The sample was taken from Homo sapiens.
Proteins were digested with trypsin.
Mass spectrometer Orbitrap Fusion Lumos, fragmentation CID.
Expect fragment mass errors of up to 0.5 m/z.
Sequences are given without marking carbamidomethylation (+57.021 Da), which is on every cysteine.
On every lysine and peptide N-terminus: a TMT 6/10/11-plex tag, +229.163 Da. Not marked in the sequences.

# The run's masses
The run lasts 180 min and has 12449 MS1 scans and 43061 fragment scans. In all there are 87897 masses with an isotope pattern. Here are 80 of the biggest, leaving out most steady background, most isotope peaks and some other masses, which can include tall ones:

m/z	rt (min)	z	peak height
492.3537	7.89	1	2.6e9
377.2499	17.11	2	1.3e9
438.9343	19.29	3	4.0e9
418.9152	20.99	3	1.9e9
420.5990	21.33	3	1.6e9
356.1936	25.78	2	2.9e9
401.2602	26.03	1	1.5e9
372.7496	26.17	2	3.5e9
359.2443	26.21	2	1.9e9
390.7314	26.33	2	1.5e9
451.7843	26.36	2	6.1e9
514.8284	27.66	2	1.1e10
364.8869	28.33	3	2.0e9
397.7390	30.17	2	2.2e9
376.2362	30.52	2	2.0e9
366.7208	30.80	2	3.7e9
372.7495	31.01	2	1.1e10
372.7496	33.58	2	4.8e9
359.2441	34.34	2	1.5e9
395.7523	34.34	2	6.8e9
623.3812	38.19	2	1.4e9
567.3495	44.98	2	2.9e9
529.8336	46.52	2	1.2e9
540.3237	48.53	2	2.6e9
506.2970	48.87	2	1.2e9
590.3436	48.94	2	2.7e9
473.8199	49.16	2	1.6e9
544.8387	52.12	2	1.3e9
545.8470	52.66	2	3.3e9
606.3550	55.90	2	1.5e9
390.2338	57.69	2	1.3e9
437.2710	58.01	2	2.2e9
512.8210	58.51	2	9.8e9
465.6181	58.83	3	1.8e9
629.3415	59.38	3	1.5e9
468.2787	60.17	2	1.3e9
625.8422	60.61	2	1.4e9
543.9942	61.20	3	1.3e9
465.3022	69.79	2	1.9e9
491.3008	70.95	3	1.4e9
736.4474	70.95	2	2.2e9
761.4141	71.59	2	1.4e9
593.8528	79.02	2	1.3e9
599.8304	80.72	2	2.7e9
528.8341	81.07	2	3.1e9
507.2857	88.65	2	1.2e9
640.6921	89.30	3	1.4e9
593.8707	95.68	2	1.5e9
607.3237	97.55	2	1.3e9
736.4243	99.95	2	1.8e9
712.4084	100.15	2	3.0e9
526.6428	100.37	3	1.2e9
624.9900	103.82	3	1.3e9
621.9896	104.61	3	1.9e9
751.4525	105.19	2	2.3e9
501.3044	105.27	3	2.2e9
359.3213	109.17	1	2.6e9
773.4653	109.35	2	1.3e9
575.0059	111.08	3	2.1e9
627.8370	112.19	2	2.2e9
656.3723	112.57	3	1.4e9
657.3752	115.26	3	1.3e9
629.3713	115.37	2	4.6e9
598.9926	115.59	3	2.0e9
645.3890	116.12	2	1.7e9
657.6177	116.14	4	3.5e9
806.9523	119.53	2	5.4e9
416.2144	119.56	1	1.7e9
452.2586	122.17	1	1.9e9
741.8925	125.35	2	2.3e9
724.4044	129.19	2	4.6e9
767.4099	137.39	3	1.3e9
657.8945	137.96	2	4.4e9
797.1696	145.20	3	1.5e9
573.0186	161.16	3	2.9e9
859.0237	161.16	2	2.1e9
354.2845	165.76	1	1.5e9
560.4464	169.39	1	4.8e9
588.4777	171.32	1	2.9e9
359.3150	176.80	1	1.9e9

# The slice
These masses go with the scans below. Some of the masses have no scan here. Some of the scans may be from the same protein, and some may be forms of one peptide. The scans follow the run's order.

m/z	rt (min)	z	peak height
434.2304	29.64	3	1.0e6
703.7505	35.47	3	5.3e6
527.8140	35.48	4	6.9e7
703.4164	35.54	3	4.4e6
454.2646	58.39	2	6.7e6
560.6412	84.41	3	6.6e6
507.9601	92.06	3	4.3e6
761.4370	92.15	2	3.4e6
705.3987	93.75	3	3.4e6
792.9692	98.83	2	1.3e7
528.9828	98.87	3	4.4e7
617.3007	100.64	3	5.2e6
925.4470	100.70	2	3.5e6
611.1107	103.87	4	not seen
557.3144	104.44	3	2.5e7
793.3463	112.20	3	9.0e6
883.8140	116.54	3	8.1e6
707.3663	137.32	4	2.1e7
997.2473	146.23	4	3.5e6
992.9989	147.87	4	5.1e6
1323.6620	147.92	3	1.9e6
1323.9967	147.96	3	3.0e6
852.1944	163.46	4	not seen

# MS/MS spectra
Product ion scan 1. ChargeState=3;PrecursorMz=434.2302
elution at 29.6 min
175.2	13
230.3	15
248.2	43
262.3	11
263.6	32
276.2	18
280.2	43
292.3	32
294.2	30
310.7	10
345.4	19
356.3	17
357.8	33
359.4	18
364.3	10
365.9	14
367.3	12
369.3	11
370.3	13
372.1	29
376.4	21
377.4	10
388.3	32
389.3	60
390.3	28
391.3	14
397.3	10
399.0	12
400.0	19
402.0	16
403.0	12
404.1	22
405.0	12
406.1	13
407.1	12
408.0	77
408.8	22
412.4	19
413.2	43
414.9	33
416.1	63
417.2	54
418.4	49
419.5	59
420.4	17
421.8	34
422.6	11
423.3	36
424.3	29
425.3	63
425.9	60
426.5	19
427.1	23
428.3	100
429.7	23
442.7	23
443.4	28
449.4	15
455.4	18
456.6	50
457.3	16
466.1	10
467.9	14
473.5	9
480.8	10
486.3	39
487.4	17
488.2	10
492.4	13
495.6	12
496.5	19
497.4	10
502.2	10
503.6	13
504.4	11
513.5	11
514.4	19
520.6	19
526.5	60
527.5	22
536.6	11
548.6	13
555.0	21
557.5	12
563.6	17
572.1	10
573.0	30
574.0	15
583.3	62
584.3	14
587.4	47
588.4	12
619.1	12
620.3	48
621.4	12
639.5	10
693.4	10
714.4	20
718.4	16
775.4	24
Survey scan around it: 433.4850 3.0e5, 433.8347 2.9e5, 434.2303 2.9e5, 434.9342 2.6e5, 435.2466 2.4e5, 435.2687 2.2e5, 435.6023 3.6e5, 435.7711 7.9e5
Identified fragments:
175.2,y1
276.2,y2
389.3,y3
526.5,y4
263.6,y4(2+)
583.3,y5
292.3,y5(2+)
714.4,y6
357.8,y6(2+)
467.9,y8(2+)
367.3,b1
587.4,b3
294.2,b3(2+)
718.4,b4
775.4,b5
388.3,b5(2+)
513.5,b7(2+)
428.3,prec-H2O(3+)
527.5,y4+i
584.3,y5+i
588.4,b3+i
Potential peptides: {"HGYMGHLTR": "99%"}
Source protein: Serine/threonine-protein phosphatase 6 regulatory subunit 3 (PPP6R3, Q5H9R7)

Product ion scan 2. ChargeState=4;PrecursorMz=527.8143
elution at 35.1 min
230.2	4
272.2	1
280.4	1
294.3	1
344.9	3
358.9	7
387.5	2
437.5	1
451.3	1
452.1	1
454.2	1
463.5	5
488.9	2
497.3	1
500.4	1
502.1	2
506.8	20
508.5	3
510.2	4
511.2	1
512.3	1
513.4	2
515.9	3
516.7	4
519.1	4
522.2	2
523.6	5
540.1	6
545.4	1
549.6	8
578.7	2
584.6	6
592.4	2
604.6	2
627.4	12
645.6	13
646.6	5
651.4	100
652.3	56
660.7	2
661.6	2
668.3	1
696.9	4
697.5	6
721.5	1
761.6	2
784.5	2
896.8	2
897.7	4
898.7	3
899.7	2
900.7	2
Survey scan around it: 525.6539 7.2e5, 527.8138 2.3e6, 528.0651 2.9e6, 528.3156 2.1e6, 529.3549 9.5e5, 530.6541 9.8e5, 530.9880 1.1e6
Identified fragments:
540.1,y5(2+)
604.6,y6(2+)
696.9,y8(2+)
761.6,y9(2+)
358.9,b2(2+)
515.9,b5(2+)
506.8,b5-H2O(2+) or b7(3+)
Potential peptides: {"KEGQEKEESK": "99%"}
Source protein: 26S proteasome non-ATPase regulatory subunit 7 (PSMD7, P51665)

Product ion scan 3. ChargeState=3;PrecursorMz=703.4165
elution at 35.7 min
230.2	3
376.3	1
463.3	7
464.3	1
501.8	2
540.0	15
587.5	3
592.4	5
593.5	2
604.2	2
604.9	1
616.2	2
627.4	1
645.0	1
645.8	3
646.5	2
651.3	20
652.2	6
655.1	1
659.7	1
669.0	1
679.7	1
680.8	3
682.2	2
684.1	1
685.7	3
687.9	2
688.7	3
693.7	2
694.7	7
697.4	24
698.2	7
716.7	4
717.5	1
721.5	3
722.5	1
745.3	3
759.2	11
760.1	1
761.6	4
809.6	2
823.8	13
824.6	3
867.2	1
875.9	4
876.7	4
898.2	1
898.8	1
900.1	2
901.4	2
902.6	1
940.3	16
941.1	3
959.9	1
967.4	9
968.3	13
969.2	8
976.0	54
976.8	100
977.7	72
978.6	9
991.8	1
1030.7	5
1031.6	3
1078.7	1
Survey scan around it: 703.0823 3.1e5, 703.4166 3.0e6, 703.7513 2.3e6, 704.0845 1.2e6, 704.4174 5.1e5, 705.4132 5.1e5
Identified fragments:
463.3,y2
592.4,y3
721.5,y4
1078.7,y5
540.0,y5(2+)
761.6,y9(2+)
587.5,b1
716.7,b2
1030.7,b5
694.7,b6(2+)
759.2,b7(2+)
823.8,b8(2+)
464.3,y2+i
593.5,y3+i
717.5,b2+i
722.5,y4+i
1031.6,b5+i
Potential peptides: {"KEGQEKEESK": "99%"}
Source protein: 26S proteasome non-ATPase regulatory subunit 7 (PSMD7, P51665)

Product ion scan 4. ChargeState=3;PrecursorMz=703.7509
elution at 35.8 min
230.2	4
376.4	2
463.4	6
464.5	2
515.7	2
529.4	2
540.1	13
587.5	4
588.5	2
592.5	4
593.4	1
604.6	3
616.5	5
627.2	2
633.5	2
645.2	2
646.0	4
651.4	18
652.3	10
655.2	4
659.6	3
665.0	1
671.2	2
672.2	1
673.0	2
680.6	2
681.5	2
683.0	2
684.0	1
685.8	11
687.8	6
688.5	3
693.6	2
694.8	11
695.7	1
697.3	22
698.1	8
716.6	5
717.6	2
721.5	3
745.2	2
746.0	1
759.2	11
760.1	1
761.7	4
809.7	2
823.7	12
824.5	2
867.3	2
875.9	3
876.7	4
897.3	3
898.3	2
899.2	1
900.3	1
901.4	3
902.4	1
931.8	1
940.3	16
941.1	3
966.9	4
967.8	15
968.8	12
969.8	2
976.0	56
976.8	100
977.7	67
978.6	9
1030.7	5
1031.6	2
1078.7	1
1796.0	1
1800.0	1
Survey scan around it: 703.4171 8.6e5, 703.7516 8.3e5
Identified fragments:
463.4,y2
592.5,y3
721.5,y4
1078.7,y5
540.1,y5(2+)
604.6,y6(2+)
697.3,y8(2+)
761.7,y9(2+)
587.5,b1
716.6,b2
1030.7,b5
694.8,b6(2+)
759.2,b7(2+)
823.7,b8(2+)
867.3,b9(2+)
659.6,y7-H2O(2+)
685.8,b6-H2O(2+)
464.5,y2+i
588.5,b1+i
593.4,y3+i
717.6,b2+i
1031.6,b5+i
Potential peptides: {"KEGQEKEESK as its M+1 isotope": "99%"}
Source protein: 26S proteasome non-ATPase regulatory subunit 7 (PSMD7, P51665)

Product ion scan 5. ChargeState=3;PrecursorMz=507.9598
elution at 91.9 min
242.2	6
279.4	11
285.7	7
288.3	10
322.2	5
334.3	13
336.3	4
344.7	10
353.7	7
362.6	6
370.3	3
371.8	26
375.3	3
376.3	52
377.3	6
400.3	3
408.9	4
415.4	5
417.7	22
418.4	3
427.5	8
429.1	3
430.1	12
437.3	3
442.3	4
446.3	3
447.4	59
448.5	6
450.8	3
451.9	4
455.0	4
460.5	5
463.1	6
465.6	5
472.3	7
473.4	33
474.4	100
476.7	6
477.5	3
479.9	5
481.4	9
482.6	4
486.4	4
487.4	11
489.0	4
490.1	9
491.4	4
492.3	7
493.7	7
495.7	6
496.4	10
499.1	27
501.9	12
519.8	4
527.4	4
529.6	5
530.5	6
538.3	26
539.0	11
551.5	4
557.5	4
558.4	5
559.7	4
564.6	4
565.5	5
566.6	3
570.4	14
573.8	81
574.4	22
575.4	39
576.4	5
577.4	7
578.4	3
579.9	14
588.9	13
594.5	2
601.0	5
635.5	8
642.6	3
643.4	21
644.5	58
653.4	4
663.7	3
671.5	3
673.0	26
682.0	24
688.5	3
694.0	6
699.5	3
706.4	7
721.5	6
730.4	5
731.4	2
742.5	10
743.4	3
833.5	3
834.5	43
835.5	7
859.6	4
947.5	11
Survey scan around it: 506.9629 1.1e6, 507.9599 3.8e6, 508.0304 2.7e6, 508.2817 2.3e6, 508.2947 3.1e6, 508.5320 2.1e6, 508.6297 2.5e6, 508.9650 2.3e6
Identified fragments:
376.3,y1
447.4,y2
575.4,y3
288.3,y3(2+)
688.5,y4
473.4,y6(2+)
577.4,b3
706.4,b4
834.5,b5
417.7,b5(2+)
947.5,b6
474.4,b6(2+)
538.3,b7(2+)
573.8,b8(2+)
344.7,y4(2+) or b4-H2O(2+)
377.3,y1+i
448.5,y2+i
576.4,y3+i
578.4,b3+i
835.5,b5+i
Potential peptides: {"EAFEQLQAK": "99%"}
Source protein: Outer kinetochore KNL1 complex subunit ZWINT (ZWINT, O95229)

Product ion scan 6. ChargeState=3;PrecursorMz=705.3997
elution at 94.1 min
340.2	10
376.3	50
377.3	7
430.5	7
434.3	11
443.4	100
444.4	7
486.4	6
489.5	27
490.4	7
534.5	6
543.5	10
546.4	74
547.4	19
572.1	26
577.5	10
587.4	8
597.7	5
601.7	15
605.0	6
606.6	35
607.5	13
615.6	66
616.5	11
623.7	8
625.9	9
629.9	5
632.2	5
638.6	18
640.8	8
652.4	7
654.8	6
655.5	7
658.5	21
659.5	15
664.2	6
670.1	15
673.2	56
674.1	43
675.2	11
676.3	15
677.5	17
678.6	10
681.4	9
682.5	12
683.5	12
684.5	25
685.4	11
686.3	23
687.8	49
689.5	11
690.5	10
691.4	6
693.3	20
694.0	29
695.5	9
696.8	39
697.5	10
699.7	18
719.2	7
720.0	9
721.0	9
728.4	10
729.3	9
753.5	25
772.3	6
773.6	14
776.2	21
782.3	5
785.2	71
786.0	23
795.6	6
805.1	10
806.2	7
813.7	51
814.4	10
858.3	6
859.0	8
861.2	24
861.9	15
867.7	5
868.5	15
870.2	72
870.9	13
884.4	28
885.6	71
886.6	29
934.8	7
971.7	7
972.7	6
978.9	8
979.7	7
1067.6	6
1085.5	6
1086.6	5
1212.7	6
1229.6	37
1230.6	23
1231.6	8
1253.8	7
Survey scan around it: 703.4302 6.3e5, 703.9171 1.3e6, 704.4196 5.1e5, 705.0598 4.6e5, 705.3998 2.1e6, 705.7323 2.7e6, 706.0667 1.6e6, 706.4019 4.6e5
Identified fragments:
376.3,y1
489.5,y2
546.4,y3
885.6,y6
443.4,y6(2+)
587.4,b3
884.4,b6
971.7,b7
1085.5,b8
543.5,b8(2+)
1229.6,b10
615.6,b10(2+)
728.4,b12(2+)
785.2,b13(2+)
813.7,b14(2+)
870.2,b15(2+)
1067.6,b8-H2O
606.6,b10-H2O(2+)
861.2,b15-H2O(2+)
572.1,b9(2+) or y9(2+)
699.7,prec-H2O(3+)
377.3,y1+i
490.4,y2+i
547.4,y3+i
886.6,y6+i
1086.6,b8+i
Potential peptides: {"TQQSPISNGSPELGIK": "99%"}
Source protein: ETS-related transcription factor Elf-2 (ELF2, Q15723)

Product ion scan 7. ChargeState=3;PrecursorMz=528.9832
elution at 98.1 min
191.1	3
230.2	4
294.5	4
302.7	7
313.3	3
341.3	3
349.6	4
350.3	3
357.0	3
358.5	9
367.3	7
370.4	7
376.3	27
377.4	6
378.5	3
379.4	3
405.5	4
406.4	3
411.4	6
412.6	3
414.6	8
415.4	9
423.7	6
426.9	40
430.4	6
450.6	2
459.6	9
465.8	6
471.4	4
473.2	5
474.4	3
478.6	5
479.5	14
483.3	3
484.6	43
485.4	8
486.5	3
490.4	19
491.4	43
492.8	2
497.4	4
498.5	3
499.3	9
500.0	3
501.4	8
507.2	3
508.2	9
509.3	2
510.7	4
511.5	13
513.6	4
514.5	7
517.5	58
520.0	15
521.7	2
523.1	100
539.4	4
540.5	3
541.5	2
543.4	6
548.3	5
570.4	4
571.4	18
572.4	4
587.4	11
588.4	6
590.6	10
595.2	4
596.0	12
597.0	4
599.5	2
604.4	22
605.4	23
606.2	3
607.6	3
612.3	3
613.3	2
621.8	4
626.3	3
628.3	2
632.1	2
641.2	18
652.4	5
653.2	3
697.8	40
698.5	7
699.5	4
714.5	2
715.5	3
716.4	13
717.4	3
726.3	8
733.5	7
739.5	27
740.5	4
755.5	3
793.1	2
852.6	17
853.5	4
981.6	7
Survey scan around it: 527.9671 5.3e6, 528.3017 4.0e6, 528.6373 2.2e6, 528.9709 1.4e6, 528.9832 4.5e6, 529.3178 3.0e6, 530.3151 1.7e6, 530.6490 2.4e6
Identified fragments:
376.3,y1
490.4,y2
604.4,y3
733.5,y4
459.6,y6(2+)
508.2,y7(2+)
571.4,b3
739.5,b5
852.6,b6
426.9,b6(2+)
981.6,b7
491.4,b7(2+)
587.4,y3-NH3
716.4,y4-NH3
430.4,a2
523.1,prec-H2O(3+)
377.4,y1+i
572.4,b3+i
717.4,y4-NH3+i
740.5,b5+i
853.5,b6+i
Potential peptides: {"EVLPALENNK": "99%"}
Source protein: Prefoldin subunit 2 (PFDN2, Q9UHV9)

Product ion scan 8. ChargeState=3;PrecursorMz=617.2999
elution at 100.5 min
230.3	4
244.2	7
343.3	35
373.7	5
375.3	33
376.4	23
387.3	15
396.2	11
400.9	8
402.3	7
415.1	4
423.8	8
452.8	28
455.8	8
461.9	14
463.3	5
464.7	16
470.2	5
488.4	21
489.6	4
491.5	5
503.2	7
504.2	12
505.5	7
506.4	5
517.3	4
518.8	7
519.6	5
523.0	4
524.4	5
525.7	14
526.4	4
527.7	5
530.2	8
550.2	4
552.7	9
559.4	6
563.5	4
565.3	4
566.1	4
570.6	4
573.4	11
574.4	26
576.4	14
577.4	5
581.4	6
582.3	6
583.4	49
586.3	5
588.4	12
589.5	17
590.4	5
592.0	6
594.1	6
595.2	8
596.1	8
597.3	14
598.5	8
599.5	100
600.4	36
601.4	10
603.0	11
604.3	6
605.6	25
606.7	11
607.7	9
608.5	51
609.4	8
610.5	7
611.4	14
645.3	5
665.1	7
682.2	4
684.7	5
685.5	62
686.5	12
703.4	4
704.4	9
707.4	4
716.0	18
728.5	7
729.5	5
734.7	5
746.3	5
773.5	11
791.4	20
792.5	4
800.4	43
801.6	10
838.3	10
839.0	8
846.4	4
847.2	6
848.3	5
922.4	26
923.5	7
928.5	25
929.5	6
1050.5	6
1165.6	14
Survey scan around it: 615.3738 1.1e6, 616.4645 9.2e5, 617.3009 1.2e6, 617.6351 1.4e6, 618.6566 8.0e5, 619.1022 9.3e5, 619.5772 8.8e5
Identified fragments:
402.3,y3
588.4,y5
685.5,y6
343.3,y6(2+)
800.4,y7
400.9,y7(2+)
928.5,y8
464.7,y8(2+)
576.4,b2
704.4,b3
791.4,b4
922.4,b5
461.9,b5(2+)
1050.5,b6
525.7,b6(2+)
1165.6,b7
583.4,b7(2+)
455.8,y8-H2O(2+)
716.0,b10-H2O(2+)
611.4,prec-H2O(3+)
577.4,b2+i
686.5,y6+i
792.5,b4+i
801.6,y7+i
923.5,b5+i
929.5,y8+i
Potential peptides: {"WCQSMQDPSVNLR": "99%"}
Source protein: Peroxisomal carnitine O-octanoyltransferase (CROT, Q9UKG9)

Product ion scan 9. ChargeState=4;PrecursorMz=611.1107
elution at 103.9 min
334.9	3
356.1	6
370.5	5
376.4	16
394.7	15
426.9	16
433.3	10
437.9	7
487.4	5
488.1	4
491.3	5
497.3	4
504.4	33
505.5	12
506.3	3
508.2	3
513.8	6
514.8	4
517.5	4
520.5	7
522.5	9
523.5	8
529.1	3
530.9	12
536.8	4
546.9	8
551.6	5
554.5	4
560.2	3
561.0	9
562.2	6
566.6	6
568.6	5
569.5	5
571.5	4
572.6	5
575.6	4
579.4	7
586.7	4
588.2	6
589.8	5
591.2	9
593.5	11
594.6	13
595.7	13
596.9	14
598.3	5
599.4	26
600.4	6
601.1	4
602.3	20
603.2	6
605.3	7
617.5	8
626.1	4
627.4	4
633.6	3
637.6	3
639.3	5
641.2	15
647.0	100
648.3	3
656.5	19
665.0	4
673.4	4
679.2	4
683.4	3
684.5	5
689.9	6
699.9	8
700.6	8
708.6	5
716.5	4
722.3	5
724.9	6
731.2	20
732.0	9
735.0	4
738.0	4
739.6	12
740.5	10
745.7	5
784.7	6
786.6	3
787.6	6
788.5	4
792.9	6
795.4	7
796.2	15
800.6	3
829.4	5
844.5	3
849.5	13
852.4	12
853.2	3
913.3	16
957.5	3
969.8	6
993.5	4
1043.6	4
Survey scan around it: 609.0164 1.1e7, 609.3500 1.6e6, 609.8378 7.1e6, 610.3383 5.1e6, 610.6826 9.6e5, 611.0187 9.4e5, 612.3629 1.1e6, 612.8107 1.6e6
Compared with scan 7, this peptide measures about 856.49 Da heavier. Recurring here: scan 7's b3, b5 and y1.
Identified fragments:
376.4,y1
504.4,y2
617.5,y3
731.2,y8(2+)
530.9,y9(3+)
571.5,b3
739.6,b5
913.3,b12(2+)
599.4,y3-H2O
596.9,b9-H2O(2+)
852.4,y10(2+) or b6
505.5,y2+i
600.4,y3-H2O+i
Potential peptides: {"EVLPALEN(deam)NKEQIQK": "80%", "EVLPALENN(deam)KEQIQK": "15%"}
Same sequence; the site is what is uncertain.
Source protein: Prefoldin subunit 2 (PFDN2, Q9UHV9)

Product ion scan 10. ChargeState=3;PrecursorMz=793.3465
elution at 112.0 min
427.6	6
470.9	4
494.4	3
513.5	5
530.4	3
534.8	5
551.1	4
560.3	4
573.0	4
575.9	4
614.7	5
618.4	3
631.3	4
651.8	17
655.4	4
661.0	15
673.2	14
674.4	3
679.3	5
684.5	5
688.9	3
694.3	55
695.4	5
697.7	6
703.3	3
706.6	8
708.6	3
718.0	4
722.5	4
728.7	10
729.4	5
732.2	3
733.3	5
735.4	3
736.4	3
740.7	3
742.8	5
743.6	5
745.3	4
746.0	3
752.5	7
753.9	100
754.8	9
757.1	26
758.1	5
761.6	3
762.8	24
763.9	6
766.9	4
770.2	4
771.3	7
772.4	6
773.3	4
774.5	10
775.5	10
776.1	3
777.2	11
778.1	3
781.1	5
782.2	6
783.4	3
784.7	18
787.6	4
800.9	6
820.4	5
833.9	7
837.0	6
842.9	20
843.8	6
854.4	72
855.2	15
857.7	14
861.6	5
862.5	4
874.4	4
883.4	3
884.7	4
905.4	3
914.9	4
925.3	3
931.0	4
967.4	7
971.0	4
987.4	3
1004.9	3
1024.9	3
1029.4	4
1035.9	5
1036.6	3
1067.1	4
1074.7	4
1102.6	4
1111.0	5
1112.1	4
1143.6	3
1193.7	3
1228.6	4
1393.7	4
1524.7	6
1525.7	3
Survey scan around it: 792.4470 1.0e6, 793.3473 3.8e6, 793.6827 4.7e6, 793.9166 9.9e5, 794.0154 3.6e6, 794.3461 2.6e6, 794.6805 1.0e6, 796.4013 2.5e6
Identified fragments:
694.3,y5
854.4,y6
967.4,y7
534.8,y8(2+)
1228.6,y9
679.3,y10(2+)
560.3,b3
774.5,b5
861.6,b6
1524.7,b11
762.8,b11(2+)
842.9,b12(2+)
655.4,b4-H2O
1393.7,b10-H2O
753.9,b11-H2O(2+)
695.4,y5+i
855.2,y6+i
1525.7,b11+i
Potential peptides: {"MQALTSCECTICPDCFR": "99%"}
Source protein: E3 ubiquitin-protein ligase RNF31 (RNF31, Q96EP0)

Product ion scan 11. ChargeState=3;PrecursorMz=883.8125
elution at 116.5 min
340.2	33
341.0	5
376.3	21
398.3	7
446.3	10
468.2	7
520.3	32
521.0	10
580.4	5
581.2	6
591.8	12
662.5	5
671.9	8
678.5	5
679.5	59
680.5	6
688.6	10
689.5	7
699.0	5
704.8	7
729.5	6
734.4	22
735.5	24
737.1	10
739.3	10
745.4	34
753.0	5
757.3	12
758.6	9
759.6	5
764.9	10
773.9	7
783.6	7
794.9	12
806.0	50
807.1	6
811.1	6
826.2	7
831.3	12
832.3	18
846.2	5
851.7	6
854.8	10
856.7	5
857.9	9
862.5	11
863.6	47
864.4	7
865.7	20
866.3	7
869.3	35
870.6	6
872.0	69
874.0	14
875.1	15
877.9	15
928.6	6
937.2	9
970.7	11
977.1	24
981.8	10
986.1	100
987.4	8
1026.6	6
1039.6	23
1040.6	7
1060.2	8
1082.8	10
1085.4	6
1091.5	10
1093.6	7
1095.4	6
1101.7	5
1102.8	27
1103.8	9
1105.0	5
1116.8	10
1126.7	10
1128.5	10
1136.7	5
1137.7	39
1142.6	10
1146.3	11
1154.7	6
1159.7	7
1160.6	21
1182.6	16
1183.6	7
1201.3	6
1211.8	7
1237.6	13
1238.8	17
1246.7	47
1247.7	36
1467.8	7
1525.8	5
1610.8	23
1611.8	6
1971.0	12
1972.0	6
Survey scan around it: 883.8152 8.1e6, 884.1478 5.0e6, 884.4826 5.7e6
Identified fragments: -
Potential peptides: none found

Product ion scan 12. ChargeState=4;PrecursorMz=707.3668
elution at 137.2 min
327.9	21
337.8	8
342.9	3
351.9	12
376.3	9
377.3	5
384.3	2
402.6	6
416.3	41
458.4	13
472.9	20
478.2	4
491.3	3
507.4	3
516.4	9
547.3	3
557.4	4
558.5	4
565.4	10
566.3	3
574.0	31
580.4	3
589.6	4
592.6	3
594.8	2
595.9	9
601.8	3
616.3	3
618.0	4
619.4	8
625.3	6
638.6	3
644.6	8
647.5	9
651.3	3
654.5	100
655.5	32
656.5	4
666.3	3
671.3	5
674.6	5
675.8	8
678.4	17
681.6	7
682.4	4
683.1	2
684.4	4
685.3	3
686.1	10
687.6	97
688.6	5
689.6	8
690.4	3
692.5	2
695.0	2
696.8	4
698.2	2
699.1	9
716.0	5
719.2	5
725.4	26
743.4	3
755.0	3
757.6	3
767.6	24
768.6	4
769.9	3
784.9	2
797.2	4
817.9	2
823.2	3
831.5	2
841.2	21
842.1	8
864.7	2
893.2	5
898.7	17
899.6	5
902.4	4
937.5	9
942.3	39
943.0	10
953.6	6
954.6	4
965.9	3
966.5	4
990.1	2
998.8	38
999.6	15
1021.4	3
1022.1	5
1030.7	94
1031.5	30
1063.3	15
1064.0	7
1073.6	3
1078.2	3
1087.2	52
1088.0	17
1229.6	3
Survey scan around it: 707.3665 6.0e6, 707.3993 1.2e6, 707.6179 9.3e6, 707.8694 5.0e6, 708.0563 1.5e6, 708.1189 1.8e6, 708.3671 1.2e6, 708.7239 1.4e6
Identified fragments: -
Potential peptides: no reliable match

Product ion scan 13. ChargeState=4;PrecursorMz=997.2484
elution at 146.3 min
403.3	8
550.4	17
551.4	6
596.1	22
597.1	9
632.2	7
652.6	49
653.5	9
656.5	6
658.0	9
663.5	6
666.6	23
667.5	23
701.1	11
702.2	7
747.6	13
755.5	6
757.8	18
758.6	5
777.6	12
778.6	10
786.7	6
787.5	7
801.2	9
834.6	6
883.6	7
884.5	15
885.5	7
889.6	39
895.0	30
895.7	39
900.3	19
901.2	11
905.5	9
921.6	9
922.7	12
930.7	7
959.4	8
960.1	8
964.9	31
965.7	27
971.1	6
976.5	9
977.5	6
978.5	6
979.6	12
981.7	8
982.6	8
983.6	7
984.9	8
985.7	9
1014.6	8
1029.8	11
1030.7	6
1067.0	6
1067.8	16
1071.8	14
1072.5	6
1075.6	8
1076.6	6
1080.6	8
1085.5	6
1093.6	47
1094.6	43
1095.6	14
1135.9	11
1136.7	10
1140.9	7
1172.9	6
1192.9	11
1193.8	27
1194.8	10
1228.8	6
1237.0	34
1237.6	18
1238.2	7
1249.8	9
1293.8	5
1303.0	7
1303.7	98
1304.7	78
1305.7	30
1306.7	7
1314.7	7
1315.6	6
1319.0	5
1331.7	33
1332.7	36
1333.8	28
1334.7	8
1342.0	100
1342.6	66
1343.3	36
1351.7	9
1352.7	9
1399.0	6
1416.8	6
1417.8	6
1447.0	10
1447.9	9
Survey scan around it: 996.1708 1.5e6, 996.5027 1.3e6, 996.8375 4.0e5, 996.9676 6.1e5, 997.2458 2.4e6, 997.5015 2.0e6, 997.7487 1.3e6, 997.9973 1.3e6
Identified fragments:
403.3,y3
550.4,y4
663.5,y5
777.6,y6
905.5,y7
1331.7,y11
666.6,y11(2+)
964.9,y17(2+)
1071.8,y19(2+)
1135.9,y20(2+)
1237.0,y22(2+)
1342.0,y24(2+)
1447.0,y26(2+)
747.6,b4
834.6,b5
921.6,b6
978.5,b7
1093.6,b8
1303.7,b10
1029.8,b17(2+)
1314.7,y11-NH3
1075.6,b8-H2O
551.4,y4+i
1076.6,b8-H2O+i
1304.7,b10+i
1315.6,y11-NH3+i
Potential peptides: {"QM(ox)LESSGDPLPLSDQDVEPVLSAPESLQNLFNNR as its M+1 isotope": "70%", "QM(ox)LESSGDPLPLSDQDVEPVLSAPESLQN(deam)LFNNR": "20%"}
The extra dalton could be deamidation or an isotope peak.
Source protein: Protein virilizer homolog (VIRMA, Q69YN4)

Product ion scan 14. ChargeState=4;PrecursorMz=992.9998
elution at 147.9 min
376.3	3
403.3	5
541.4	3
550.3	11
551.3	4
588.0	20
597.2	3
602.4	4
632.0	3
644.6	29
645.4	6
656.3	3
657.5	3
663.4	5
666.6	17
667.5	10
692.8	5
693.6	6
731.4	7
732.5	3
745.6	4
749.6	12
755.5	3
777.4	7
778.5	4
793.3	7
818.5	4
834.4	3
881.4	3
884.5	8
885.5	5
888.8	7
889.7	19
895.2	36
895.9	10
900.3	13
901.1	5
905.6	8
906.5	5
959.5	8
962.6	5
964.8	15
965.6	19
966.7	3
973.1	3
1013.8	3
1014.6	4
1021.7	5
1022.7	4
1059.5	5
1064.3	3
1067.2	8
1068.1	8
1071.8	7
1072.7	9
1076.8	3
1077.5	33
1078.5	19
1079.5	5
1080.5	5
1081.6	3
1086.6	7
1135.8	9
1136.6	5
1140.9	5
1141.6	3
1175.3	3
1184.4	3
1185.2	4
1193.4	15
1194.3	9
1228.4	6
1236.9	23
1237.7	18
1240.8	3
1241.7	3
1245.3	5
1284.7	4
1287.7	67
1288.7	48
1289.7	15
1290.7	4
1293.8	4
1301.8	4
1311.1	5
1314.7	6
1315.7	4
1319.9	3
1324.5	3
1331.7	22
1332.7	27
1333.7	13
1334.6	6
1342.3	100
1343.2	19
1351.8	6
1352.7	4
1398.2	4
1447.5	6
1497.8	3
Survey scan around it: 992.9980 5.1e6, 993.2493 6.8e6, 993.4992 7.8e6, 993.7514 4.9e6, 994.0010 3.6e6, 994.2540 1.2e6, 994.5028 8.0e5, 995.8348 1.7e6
Identified fragments:
403.3,y3
550.3,y4
663.4,y5
777.4,y6
1331.7,y11
666.6,y11(2+)
900.3,y16(2+)
964.8,y17(2+)
1135.8,y20(2+)
1193.4,y21(2+)
1236.9,y22(2+)
1398.2,y25(2+)
602.4,b3
731.4,b4
818.5,b5
962.6,b7
1077.5,b8
588.0,b9(2+)
1287.7,b10
644.6,b10(2+)
1497.8,b12
749.6,b12(2+)
1332.7,y24-H2O(2+)
1059.5,b8-H2O
905.6,y7 or b6
551.3,y4+i
732.5,b4+i
778.5,y6+i
1078.5,b8+i
1288.7,b10+i
Potential peptides: {"QMLESSGDPLPLSDQDVEPVLSAPESLQNLFNNR": "99%"}
Source protein: Protein virilizer homolog (VIRMA, Q69YN4)

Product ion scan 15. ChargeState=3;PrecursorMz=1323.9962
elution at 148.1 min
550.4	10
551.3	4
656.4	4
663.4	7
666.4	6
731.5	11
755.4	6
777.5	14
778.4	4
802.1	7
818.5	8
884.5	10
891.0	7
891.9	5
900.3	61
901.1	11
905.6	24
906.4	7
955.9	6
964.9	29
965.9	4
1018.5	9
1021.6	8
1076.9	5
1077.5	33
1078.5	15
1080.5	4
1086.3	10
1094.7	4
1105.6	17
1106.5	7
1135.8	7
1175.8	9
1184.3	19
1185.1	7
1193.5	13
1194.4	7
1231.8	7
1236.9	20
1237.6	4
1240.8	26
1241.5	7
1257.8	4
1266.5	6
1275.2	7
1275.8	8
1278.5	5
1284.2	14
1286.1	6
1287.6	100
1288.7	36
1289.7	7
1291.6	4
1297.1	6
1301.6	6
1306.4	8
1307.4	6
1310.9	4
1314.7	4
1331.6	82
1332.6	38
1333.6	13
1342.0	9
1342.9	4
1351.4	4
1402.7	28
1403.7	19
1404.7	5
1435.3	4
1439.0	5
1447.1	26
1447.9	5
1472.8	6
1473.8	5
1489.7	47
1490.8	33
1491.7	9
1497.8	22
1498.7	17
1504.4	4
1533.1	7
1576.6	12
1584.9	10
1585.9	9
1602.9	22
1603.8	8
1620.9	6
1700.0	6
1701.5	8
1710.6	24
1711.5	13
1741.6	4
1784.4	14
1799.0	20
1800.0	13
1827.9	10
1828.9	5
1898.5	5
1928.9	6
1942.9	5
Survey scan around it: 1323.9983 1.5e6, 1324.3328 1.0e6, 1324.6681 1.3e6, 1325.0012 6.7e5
Identified fragments:
550.4,y4
663.4,y5
777.5,y6
1018.5,y8
1105.6,y9
1331.6,y11
666.4,y11(2+)
1402.7,y12
1489.7,y13
1602.9,y14
802.1,y14(2+)
1799.0,y16
900.3,y16(2+)
964.9,y17(2+)
1135.8,y20(2+)
1193.5,y21(2+)
1236.9,y22(2+)
1342.0,y24(2+)
1447.1,y26(2+)
1504.4,y27(2+)
1576.6,y29(2+)
731.5,b4
818.5,b5
1077.5,b8
1287.6,b10
1497.8,b12
1700.0,b14
1827.9,b15
1942.9,b16
1021.6,b17(2+)
1086.3,b18(2+)
1240.8,b21(2+)
1710.6,b30(2+)
1314.7,y11-NH3
1472.8,y13-NH3
1231.8,b21-H2O(2+)
1275.2,b22-H2O(2+)
1701.5,b30-H2O(2+)
905.6,y7 or b6
1184.3,b20(2+) or y21-H2O(2+)
1284.2,b22(2+) or y23-H2O(2+)
551.3,y4+i
778.4,y6+i
1078.5,b8+i
1106.5,y9+i
1288.7,b10+i
1332.6,y11+i
1403.7,y12+i
1473.8,y13-NH3+i
1490.8,y13+i
1498.7,b12+i
1603.8,y14+i
1828.9,b15+i
Potential peptides: {"QMLESSGDPLPLSDQDVEPVLSAPESLQNLFNNR as its M+1 isotope": "90%"}
Source protein: Protein virilizer homolog (VIRMA, Q69YN4)

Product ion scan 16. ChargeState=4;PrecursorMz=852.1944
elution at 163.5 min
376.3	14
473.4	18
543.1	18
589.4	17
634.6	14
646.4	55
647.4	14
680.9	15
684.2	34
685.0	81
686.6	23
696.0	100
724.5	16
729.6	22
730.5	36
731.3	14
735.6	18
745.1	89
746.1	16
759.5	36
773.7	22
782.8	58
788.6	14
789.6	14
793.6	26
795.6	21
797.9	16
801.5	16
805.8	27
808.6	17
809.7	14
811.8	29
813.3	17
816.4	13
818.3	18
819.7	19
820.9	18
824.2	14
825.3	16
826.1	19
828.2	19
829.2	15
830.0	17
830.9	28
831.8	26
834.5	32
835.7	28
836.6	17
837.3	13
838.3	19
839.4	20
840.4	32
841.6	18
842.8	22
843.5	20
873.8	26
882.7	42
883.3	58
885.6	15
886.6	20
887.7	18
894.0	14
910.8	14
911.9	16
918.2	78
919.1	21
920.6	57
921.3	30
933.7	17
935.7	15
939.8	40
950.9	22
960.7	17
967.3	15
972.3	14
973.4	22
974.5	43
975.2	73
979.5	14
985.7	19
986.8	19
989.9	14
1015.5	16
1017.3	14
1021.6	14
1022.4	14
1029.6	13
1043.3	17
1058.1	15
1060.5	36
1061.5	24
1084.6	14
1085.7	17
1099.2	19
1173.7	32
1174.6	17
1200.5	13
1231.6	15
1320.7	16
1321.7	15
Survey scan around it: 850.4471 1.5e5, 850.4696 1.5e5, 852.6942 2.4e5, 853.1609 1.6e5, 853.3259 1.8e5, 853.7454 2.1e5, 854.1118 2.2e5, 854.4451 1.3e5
Identified fragments:
589.4,y5
646.4,y6
759.5,y7
973.4,y9
1060.5,y10
1173.7,y11
1320.7,y12
885.6,y17(2+)
979.5,y19(2+)
808.6,b5
724.5,b10(2+)
882.7,b14(2+)
918.2,b15(2+)
974.5,b16(2+)
1043.3,b17(2+)
696.0,b17(3+)
745.1,b18(3+)
782.8,b19(3+)
920.6,b23(3+)
939.8,b24(3+)
647.4,y6+i
1061.5,y10+i
1174.6,y11+i
1321.7,y12+i
Potential peptides: {"IPDRPYSLFEGMAGAIHFLSDVLGPETSR as its M+1 isotope": "99%"}
Source protein: LanC-like protein 2 (LANCL2, Q9NS86)

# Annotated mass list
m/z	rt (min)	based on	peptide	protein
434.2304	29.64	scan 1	HGYMGHLTR	PPP6R3
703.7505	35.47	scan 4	KEGQEKEESK as its M+1 isotope	PSMD7
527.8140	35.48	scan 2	KEGQEKEESK	PSMD7
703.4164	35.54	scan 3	KEGQEKEESK	PSMD7
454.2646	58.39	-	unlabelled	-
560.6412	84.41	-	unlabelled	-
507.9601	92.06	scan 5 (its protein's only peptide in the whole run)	EAFEQLQAK	ZWINT (rests on one peptide)
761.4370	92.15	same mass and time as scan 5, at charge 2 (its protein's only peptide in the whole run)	EAFEQLQAK	ZWINT (rests on one peptide)
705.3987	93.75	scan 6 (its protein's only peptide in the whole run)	TQQSPISNGSPELGIK	ELF2 (rests on one peptide)
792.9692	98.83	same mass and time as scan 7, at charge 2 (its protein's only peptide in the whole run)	EVLPALENNK	PFDN2 (rests on one peptide)
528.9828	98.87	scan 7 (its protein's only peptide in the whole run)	EVLPALENNK	PFDN2 (rests on one peptide)
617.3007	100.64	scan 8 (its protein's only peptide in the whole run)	WCQSMQDPSVNLR	CROT (rests on one peptide)
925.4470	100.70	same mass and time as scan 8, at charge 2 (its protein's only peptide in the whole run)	WCQSMQDPSVNLR	CROT (rests on one peptide)
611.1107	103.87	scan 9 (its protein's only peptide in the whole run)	EVLPALEN(deam)NKEQIQK (site uncertain)	PFDN2 (rests on one peptide)
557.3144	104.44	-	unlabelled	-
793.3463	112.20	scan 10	MQALTSCECTICPDCFR	RNF31
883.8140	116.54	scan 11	unlabelled	-
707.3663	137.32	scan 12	unlabelled	-
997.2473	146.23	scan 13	QM(ox)LESSGDPLPLSDQDVEPVLSAPESLQNLFNNR as its M+1 isotope (uncertain)	VIRMA
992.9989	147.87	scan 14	QMLESSGDPLPLSDQDVEPVLSAPESLQNLFNNR	VIRMA
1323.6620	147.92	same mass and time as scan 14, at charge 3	QMLESSGDPLPLSDQDVEPVLSAPESLQNLFNNR	VIRMA
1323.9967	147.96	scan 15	QMLESSGDPLPLSDQDVEPVLSAPESLQNLFNNR as its M+1 isotope	VIRMA
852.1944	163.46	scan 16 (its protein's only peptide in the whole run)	IPDRPYSLFEGMAGAIHFLSDVLGPETSR as its M+1 isotope	LANCL2 (rests on one peptide)

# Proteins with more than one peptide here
- Scans 7 and 9: 2 peptides of Prefoldin subunit 2 (PFDN2, Q9UHV9). These scans cover residues 85-99 of its 154 residues.